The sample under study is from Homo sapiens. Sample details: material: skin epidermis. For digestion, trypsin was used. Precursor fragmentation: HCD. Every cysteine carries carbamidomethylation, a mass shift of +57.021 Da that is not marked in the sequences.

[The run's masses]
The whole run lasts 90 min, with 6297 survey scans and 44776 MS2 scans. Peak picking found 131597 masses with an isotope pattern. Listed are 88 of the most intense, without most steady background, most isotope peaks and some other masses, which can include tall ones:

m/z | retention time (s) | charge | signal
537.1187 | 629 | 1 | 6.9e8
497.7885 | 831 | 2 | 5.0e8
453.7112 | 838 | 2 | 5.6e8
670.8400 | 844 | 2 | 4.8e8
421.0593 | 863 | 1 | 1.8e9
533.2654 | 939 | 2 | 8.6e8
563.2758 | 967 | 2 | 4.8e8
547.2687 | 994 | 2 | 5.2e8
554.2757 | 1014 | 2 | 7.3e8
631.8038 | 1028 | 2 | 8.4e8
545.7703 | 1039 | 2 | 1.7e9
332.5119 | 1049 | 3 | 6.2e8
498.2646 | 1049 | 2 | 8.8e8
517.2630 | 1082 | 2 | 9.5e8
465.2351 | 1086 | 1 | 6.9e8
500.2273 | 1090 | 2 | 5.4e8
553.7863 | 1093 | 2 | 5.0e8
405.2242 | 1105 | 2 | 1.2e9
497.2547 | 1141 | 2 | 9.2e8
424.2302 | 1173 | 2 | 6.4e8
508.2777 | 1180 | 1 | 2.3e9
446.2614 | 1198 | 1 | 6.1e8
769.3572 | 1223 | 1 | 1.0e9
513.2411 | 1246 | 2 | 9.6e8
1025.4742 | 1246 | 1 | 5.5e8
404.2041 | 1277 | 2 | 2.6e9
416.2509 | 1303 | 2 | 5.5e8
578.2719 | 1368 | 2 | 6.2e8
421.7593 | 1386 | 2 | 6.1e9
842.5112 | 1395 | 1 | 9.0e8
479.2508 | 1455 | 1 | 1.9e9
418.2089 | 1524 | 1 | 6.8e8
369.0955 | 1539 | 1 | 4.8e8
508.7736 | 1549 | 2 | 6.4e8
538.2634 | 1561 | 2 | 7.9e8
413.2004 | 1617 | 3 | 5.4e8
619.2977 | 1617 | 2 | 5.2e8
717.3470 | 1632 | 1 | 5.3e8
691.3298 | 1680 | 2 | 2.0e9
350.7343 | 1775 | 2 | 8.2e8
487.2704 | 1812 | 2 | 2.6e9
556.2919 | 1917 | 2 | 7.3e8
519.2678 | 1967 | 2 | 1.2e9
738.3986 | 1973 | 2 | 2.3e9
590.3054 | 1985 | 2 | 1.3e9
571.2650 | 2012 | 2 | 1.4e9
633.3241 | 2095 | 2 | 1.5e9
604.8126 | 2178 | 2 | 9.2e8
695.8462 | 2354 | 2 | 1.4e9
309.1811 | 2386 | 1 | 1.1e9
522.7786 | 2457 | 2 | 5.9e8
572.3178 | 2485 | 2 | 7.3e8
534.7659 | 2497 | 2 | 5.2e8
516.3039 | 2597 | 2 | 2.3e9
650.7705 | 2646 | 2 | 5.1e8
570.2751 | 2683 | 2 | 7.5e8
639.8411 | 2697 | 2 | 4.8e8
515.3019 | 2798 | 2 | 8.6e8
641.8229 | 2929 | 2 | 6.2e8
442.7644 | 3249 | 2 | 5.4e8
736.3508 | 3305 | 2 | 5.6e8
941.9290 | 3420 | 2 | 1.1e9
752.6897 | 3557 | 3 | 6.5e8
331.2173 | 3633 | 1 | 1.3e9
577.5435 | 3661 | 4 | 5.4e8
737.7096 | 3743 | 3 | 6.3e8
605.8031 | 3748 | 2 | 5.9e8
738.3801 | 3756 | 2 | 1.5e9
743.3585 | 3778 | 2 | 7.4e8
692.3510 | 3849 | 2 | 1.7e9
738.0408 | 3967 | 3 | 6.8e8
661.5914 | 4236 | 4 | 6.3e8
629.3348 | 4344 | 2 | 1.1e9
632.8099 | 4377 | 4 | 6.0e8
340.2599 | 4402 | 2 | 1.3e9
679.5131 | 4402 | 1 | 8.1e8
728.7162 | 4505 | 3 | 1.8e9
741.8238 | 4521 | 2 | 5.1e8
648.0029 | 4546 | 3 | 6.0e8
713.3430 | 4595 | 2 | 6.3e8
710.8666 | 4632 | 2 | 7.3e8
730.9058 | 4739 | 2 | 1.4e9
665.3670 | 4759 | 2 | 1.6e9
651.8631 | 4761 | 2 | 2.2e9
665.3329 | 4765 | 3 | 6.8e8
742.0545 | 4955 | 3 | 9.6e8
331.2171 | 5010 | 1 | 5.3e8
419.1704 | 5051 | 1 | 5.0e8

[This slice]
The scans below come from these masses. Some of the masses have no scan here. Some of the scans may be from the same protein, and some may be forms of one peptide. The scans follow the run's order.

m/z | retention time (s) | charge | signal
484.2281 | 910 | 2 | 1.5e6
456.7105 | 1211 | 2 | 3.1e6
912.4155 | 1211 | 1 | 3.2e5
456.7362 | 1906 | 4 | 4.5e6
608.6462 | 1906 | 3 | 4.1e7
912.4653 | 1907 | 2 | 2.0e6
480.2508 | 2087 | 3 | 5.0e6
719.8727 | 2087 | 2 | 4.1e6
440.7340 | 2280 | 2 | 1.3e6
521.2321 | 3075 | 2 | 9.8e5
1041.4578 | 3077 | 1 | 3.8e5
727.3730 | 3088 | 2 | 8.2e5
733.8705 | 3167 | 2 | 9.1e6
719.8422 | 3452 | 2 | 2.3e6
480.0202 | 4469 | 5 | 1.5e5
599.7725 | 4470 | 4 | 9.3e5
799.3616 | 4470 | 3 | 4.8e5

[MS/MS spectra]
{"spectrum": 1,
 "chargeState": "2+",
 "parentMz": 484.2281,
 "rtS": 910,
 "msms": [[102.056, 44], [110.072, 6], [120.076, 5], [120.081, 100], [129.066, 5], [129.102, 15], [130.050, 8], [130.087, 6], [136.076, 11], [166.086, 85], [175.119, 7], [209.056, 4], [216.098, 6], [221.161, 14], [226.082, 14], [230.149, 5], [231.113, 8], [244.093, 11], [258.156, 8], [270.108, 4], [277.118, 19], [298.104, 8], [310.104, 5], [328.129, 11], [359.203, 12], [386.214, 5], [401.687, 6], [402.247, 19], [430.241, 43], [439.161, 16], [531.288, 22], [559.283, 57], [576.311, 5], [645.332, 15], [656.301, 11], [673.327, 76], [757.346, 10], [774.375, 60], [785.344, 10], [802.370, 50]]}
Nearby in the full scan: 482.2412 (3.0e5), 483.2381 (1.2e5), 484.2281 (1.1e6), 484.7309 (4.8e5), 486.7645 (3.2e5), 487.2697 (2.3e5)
Annotated peaks:
| m/z | ion |
|---|---|
| 120.081 | imm. F |
| 166.086 | y1 |
| 673.327 | b6 |
| 774.375 | a7 |
| 559.283 | b5 |
| 802.370 | b7 |
| 102.056 | imm. E |
| 430.241 | b4 |
| 531.288 | a5 |
| 277.118 | y2-H2O |
| 402.247 | a4 |
| 645.332 | a6 |
| 226.082 | int(EN-H2O) |
| 359.203 | b3 |
| 244.093 | int(EN) |
| 656.301 | b6-NH3 |
| 785.344 | b7-NH3 |
| 258.156 | b2 |
| 216.098 | int(EN-CO) |
| 401.687 | b7(2+) |
Peptide candidates: {"RTTAENEF": 0.99}
Protein: Keratin, type II cytoskeletal 5 (KRT5, P13647) (or a close relative)

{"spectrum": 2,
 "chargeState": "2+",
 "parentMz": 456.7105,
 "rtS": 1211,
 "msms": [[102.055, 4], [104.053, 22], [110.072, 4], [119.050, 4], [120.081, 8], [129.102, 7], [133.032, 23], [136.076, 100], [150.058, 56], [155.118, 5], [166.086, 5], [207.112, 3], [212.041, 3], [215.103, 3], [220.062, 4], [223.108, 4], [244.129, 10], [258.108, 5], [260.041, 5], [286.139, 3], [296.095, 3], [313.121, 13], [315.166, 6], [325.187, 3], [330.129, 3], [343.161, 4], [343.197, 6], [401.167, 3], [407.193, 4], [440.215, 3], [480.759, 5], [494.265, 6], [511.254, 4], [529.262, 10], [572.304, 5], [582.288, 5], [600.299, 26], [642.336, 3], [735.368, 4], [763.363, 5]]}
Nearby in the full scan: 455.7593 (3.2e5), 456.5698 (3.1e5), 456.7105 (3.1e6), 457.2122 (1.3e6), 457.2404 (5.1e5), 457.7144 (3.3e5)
Annotated peaks:
| m/z | ion |
|---|---|
| 136.076 | imm. Y |
| 150.058 | y1 |
| 600.299 | b6 |
| 104.053 | imm. M |
| 313.121 | y2 |
| 529.262 | b5 |
| 244.129 | b2 |
| 343.197 | b3 |
| 572.304 | a6 |
| 258.108 | int(DAA) |
| 763.363 | b7 |
| 582.288 | b6-H2O |
| 511.254 | b5-H2O |
| 735.368 | a7 |
| 440.215 | b4-H2O |
| 325.187 | b3-H2O |
| 401.167 | int(DVDA) |
| 330.129 | int(DVD) |
| 286.139 | int(VDA) |
| 215.103 | int(DV) |
Peptide candidates: {"KDVDAAYM": 0.99}
Protein: Keratin, type II cytoskeletal 5 (KRT5, P13647) (or a close relative)

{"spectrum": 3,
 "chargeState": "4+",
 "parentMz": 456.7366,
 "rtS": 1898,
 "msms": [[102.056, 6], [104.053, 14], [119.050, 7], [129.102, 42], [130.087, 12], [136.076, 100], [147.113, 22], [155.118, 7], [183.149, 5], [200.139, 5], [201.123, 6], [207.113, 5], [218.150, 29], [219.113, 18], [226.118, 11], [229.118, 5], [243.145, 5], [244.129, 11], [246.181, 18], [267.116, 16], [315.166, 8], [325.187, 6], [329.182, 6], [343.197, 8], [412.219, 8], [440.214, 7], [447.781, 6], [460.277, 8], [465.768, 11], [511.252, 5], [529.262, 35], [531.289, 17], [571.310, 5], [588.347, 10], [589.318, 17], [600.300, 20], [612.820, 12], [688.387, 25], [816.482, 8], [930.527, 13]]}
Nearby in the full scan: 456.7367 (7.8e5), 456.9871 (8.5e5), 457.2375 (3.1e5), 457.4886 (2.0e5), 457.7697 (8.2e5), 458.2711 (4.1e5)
Compared with scan 2, this peptide measures about 911.51 Da heavier. Recurring here: scan 2's b2, b3, b5 and b6.
Annotated peaks:
| m/z | ion |
|---|---|
| 136.076 | imm. Y |
| 129.102 | y1-H2O |
| 529.262 | b5 |
| 218.150 | y2 |
| 688.387 | y6 |
| 147.113 | y1 |
| 600.300 | b6 |
| 531.289 | y9(2+) |
| 589.318 | y5 |
| 104.053 | imm. M |
| 930.527 | y8 |
| 612.820 | y10(2+) |
| 130.087 | y1-NH3 |
| 465.768 | y8(2+) |
| 244.129 | b2 |
| 226.118 | b2-H2O |
| 460.277 | y4 |
| 343.197 | b3 |
| 816.482 | y7 |
| 440.214 | b4-H2O |
| 201.123 | y2-NH3 |
| 102.056 | imm. E |
| 329.182 | y3-H2O |
| 325.187 | b3-H2O |
| 200.139 | y2-H2O |
| 571.310 | y5-H2O |
| 511.252 | b5-H2O |
| 243.145 | int(NK) |
| 229.118 | int(VE) |
Peptide candidates: {"KDVDAAYMNKVELEAK": 0.99}
Protein: Keratin, type II cytoskeletal 5 (KRT5, P13647) (or a close relative)

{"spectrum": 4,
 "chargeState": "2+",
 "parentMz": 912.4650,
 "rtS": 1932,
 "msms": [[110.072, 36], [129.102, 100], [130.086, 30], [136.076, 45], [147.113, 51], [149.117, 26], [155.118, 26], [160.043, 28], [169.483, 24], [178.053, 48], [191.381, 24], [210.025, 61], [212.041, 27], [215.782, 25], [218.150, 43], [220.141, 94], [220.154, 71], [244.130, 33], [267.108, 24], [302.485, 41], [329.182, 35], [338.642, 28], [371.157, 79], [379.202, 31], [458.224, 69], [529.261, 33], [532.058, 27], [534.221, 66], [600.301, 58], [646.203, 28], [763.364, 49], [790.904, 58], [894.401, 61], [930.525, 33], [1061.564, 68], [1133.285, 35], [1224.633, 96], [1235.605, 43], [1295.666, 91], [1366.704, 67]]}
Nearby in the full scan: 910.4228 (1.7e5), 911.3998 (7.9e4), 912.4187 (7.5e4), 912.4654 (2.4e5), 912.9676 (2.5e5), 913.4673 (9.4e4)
Same neutral mass as scan 3, in a different charge state. Shared peaks include scan 3's b2, b5, b6, y1, y2 and y8.
Annotated peaks:
| m/z | ion |
|---|---|
| 129.102 | y1-H2O |
| 1224.633 | y10 |
| 1295.666 | y11 |
| 458.224 | b4 |
| 1061.564 | y9 |
| 1366.704 | y12 |
| 894.401 | b8 |
| 790.904 | y14(2+) |
| 600.301 | b6 |
| 147.113 | y1 |
| 763.364 | b7 |
| 136.076 | imm. Y |
| 218.150 | y2 |
| 1235.605 | b11 |
| 329.182 | y3-H2O |
| 529.261 | b5 |
| 930.525 | y8 |
| 244.130 | b2 |
| 130.086 | y1-NH3 |
Peptide candidates: {"KDVDAAYMNKVELEAK": 0.99}
Protein: Keratin, type II cytoskeletal 5 (KRT5, P13647) (or a close relative)

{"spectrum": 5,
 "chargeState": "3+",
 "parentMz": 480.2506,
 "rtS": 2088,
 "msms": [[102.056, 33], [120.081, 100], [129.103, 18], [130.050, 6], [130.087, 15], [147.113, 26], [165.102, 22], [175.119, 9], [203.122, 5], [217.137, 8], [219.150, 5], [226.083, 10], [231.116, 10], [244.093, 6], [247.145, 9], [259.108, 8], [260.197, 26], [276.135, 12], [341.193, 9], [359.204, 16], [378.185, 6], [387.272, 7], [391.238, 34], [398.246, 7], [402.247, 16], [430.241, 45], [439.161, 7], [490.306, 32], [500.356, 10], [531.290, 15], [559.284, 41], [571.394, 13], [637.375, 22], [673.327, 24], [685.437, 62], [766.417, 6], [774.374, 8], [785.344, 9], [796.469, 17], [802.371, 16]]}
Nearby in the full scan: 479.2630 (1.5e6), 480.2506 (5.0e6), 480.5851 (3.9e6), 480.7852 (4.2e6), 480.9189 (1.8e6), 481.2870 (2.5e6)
Compared with scan 1, the neutral mass is about 471.29 Da heavier. Recurring here: that scan's b3, b4, b5, b6 and b7. Shifted by that mass: that scan's y1 to 637.375 (y5 here).
Annotated peaks:
| m/z | ion |
|---|---|
| 120.081 | imm. F |
| 430.241 | b4 |
| 559.284 | b5 |
| 391.238 | y3 |
| 102.056 | imm. E |
| 490.306 | y4 |
| 260.197 | y2 |
| 147.113 | y1 |
| 673.327 | b6 |
| 637.375 | y5 |
| 129.103 | y1-H2O |
| 402.247 | a4 |
| 802.371 | b7 |
| 359.204 | b3 |
| 130.087 | y1-NH3 |
| 531.290 | a5 |
| 226.083 | int(EN-H2O) |
| 231.116 | int(VM) |
| 247.145 | int(FV) |
| 341.193 | b3-H2O |
| 785.344 | b7-NH3 |
| 774.374 | a7 |
| 378.185 | int(FVM) |
| 244.093 | int(EN) |
| 766.417 | y6 |
| 219.150 | int(FV-CO) |
| 203.122 | int(VM-CO) |
Peptide candidates: {"RTTAENEFVMLK": 0.99}
Protein: Keratin, type II cytoskeletal 5 (KRT5, P13647) (or a close relative)
Looks chimeric with: FQNALLVR (2+, m/z 480.79): y1 175.119, b2 276.135, y3 387.272, y4 500.356, y5 571.394, y6 685.437

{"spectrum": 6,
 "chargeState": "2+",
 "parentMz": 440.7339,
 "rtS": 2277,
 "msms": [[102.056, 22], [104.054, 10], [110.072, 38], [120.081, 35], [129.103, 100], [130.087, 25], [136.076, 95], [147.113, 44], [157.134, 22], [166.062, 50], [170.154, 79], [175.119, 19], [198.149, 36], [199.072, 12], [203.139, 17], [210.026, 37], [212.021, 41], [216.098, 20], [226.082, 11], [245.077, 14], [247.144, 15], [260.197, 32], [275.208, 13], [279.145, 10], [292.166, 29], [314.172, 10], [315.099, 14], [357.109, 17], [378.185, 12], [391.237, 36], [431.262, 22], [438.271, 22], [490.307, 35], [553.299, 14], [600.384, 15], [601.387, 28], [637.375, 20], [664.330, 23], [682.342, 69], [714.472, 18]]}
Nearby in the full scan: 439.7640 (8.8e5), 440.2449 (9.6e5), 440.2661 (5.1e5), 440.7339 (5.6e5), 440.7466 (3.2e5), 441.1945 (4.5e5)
Relative to scan 5, this peptide measures about 558.28 Da lighter. Shared peaks include that scan's y1, y2, y3, y4 and y5.
Annotated peaks:
| m/z | ion |
|---|---|
| 129.103 | y1-H2O |
| 147.113 | y1 |
| 391.237 | y3 |
| 120.081 | imm. F |
| 490.307 | y4 |
| 260.197 | y2 |
| 130.087 | y1-NH3 |
| 102.056 | imm. E |
| 637.375 | y5 |
| 216.098 | a2 |
| 378.185 | int(FVM) |
| 226.082 | b2-H2O |
| 104.054 | imm. M |
Peptide candidates: {"NEFVMLK": 0.99}
Protein: Keratin, type II cytoskeletal 5 (KRT5, P13647) (or a close relative)

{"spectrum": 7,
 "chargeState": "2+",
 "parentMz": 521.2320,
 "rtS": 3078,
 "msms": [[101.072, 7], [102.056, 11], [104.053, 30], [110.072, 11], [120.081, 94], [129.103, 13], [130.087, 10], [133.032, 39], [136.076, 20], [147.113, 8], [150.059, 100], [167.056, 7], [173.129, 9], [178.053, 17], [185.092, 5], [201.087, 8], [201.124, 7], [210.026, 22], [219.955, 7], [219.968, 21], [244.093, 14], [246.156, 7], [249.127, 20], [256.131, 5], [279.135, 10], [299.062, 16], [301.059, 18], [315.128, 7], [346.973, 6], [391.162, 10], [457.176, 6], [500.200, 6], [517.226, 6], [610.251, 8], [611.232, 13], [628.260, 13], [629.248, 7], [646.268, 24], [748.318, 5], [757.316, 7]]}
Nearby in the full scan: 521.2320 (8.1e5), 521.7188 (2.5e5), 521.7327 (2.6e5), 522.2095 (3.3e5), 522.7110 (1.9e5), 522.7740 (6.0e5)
Annotated peaks:
| m/z | ion |
|---|---|
| 150.059 | y1 |
| 120.081 | imm. F |
| 104.053 | imm. M |
| 646.268 | b6 |
| 249.127 | y2 |
| 244.093 | int(EN) |
| 628.260 | b6-H2O |
| 102.056 | imm. E |
| 391.162 | int(NEF) |
| 201.087 | int(AE) |
| 315.128 | int(AEN) |
| 629.248 | b6-NH3 |
| 517.226 | b5 |
| 500.200 | b5-NH3 |
| 185.092 | b2-H2O |
| 256.131 | b3-H2O |
Peptide candidates: {"TTAENEFVM": 0.99}
Protein: Keratin, type II cytoskeletal 5 (KRT5, P13647) (or a close relative)

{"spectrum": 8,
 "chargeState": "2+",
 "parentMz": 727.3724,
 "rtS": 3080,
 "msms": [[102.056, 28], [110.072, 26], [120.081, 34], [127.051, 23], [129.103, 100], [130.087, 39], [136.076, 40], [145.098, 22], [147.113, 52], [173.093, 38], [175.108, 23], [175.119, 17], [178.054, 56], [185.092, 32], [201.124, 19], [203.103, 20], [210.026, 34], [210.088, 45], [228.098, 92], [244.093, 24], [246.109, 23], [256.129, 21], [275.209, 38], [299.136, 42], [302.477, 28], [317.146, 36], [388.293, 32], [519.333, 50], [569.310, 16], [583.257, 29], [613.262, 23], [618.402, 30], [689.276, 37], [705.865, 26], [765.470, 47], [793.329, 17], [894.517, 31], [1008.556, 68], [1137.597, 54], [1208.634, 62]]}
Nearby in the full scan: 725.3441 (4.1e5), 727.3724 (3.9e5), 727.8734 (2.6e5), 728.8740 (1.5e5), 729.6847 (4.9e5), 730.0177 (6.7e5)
Annotated peaks:
| m/z | ion |
|---|---|
| 129.103 | y1-H2O |
| 228.098 | b2-H2O |
| 1008.556 | y8 |
| 1208.634 | y10 |
| 1137.597 | y9 |
| 147.113 | y1 |
| 519.333 | y4 |
| 765.470 | y6 |
| 299.136 | b3-H2O |
| 130.087 | y1-NH3 |
| 173.093 | int(TA) |
| 275.209 | y2 |
| 689.276 | b6 |
| 317.146 | b3 |
| 120.081 | imm. F |
| 388.293 | y3 |
| 894.517 | y7 |
| 618.402 | y5 |
| 102.056 | imm. E |
| 244.093 | int(EN) |
| 246.109 | b2 |
| 145.098 | int(TA-CO) |
Peptide candidates: {"[Carbamyl]-TTAENEFVMLKK": 0.90}
Protein: Keratin, type II cytoskeletal 5 (KRT5, P13647) (or a close relative)

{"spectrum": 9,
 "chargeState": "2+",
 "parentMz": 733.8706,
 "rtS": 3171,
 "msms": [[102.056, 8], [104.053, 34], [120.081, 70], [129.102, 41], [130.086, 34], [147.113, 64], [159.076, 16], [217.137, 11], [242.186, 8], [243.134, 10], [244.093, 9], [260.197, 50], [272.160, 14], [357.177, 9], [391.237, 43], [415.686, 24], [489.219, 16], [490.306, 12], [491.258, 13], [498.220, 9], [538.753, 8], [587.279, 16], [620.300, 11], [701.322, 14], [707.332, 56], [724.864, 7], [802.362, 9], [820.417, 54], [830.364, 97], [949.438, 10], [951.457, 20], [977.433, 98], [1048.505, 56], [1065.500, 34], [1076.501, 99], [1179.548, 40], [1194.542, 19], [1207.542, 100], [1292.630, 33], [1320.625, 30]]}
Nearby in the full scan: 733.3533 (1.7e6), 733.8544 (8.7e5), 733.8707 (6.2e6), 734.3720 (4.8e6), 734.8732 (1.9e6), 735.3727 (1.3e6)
Annotated peaks:
| m/z | ion |
|---|---|
| 1207.542 | b10 |
| 1076.501 | b9 |
| 977.433 | b8 |
| 830.364 | b7 |
| 120.081 | imm. F |
| 147.113 | y1 |
| 1048.505 | a9 |
| 260.197 | y2 |
| 391.237 | y3 |
| 129.102 | y1-H2O |
| 1179.548 | a10 |
| 130.086 | y1-NH3 |
| 104.053 | imm. M |
| 1292.630 | y11-H2O |
| 1320.625 | b11 |
| 415.686 | b7(2+) |
| 489.219 | b8(2+) |
| 587.279 | b5 |
| 701.322 | b6 |
| 490.306 | y4 |
| 949.438 | a8 |
| 244.093 | int(EN) |
| 538.753 | b9(2+) |
| 102.056 | imm. E |
| 242.186 | y2-H2O |
| 724.864 | p-H2O(2+) |
Peptide candidates: {"RT[Formyl]TAENEFVMLK": 0.25, "RTT[Formyl]AENEFVMLK": 0.25, "[Formyl]-RTTAENEFVMLK": 0.20}
Protein: Keratin, type II cytoskeletal 5 (KRT5, P13647) (or a close relative), if the peptide is right

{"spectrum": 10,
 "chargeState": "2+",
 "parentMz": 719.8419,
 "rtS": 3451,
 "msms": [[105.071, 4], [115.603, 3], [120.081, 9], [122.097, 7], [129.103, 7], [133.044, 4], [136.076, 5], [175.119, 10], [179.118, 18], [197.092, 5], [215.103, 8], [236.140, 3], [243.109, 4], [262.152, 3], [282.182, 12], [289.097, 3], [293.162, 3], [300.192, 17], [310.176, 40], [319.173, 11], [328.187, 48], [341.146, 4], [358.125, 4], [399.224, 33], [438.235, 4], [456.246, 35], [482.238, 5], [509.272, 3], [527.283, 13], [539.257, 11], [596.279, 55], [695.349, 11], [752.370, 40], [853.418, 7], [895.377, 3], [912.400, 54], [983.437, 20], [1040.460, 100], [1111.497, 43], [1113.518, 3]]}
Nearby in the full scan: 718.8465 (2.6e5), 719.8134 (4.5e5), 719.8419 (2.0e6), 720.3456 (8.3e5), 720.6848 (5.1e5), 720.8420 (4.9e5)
Annotated peaks:
| m/z | ion |
|---|---|
| 1040.460 | y11 |
| 596.279 | y6 |
| 912.400 | y9 |
| 328.187 | b3 |
| 1111.497 | y12 |
| 752.370 | y8 |
| 310.176 | b3-H2O |
| 456.246 | b5 |
| 399.224 | b4 |
| 983.437 | y10 |
| 300.192 | a3 |
| 527.283 | b6 |
| 539.257 | y5 |
| 319.173 | y3 |
| 695.349 | y7 |
| 175.119 | y1 |
| 215.103 | b2 |
| 136.076 | imm. Y |
| 197.092 | b2-H2O |
| 482.238 | y4 |
| 133.044 | imm. C(cam) |
| 438.235 | b5-H2O |
| 895.377 | y9-NH3 |
| 509.272 | b6-H2O |
| 262.152 | y2 |
| 289.097 | int(GAC) |
Peptide candidates: {"[Formyl]-VSLAGACGVGGYGSR": 0.90}
Protein: Keratin, type II cytoskeletal 5 (KRT5, P13647) (or a close relative)

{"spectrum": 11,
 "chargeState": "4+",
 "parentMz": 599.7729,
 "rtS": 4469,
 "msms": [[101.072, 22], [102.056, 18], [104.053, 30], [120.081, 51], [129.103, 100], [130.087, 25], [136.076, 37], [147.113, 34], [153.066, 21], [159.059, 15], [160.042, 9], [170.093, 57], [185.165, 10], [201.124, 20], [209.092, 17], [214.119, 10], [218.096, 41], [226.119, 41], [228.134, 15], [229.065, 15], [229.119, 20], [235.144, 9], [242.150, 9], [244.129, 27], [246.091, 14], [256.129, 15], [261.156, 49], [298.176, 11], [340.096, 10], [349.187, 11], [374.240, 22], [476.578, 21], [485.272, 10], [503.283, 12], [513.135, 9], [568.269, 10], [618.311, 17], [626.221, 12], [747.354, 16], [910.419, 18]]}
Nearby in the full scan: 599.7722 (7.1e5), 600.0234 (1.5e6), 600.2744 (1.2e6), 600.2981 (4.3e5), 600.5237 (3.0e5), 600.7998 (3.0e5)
Annotated peaks:
| m/z | ion |
|---|---|
| 129.103 | y1-H2O |
| 120.081 | imm. F |
| 261.156 | y2 |
| 218.096 | a2 |
| 136.076 | imm. Y |
| 147.113 | y1 |
| 104.053 | imm. M |
| 244.129 | y2-NH3 |
| 130.087 | y1-NH3 |
| 101.072 | imm. Q |
| 374.240 | y3 |
| 476.578 | y11(3+) |
| 201.124 | int(VE-CO) |
| 229.119 | int(VE) |
| 910.419 | y7 |
| 102.056 | imm. E |
| 618.311 | y5 |
| 747.354 | y6 |
| 229.065 | b2-NH3 |
| 228.134 | int(IN) |
| 246.091 | b2 |
| 503.283 | y4 |
| 626.221 | b5 |
| 485.272 | y4-H2O |
| 568.269 | y9-NH3(2+) |
| 513.135 | b4 |
Peptide candidates: {"NMQDLVEDFKNKYEDEINK and an aluminium ion in place of three protons (+23.958 Da), position not fixed by the fragments": 0.90}
Protein: Keratin, type II cytoskeletal 5 (KRT5, P13647) (or a close relative)

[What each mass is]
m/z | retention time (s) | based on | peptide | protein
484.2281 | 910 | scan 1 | RTTAENEF | KRT5 (or a close relative)
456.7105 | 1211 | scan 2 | KDVDAAYM | KRT5 (or a close relative)
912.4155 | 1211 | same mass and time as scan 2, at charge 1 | KDVDAAYM | KRT5 (or a close relative)
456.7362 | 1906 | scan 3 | KDVDAAYMNKVELEAK | KRT5 (or a close relative)
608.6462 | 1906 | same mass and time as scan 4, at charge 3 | KDVDAAYMNKVELEAK | KRT5 (or a close relative)
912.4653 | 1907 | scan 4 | KDVDAAYMNKVELEAK | KRT5 (or a close relative)
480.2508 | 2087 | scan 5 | RTTAENEFVMLK | KRT5 (or a close relative)
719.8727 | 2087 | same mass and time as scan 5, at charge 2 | RTTAENEFVMLK | KRT5 (or a close relative)
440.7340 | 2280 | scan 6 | NEFVMLK | KRT5 (or a close relative)
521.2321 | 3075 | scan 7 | TTAENEFVM | KRT5 (or a close relative)
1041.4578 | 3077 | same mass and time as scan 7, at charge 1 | TTAENEFVM | KRT5 (or a close relative)
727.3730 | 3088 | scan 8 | [Carbamyl]-TTAENEFVMLKK | KRT5 (or a close relative)
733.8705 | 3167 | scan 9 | RT[Formyl]TAENEFVMLK (only a guess) | KRT5 (or a close relative), if the peptide is right
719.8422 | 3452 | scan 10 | [Formyl]-VSLAGACGVGGYGSR | KRT5 (or a close relative)
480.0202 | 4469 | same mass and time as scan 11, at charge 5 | NMQDLVEDFKNKYEDEINK with an aluminium ion in place of three protons (+23.958 Da) (unlocalised) | KRT5 (or a close relative)
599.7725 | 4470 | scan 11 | NMQDLVEDFKNKYEDEINK + an aluminium ion in place of three protons (+23.958 Da) (site open) | KRT5 (or a close relative)
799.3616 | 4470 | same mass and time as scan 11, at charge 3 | NMQDLVEDFKNKYEDEINK, carrying an aluminium ion in place of three protons (+23.958 Da) at an undetermined site | KRT5 (or a close relative)

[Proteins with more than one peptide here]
- Scans 1, 2, 3, 4, 5, 6, 7, 8, 10 and 11: 9 peptides of Keratin, type II cytoskeletal 5 (KRT5, P13647). These scans cover residues 49-63 and 246-292 of its 590 residues. 3 of the peptides could also come from a close relative. Scan 9 may belong here too.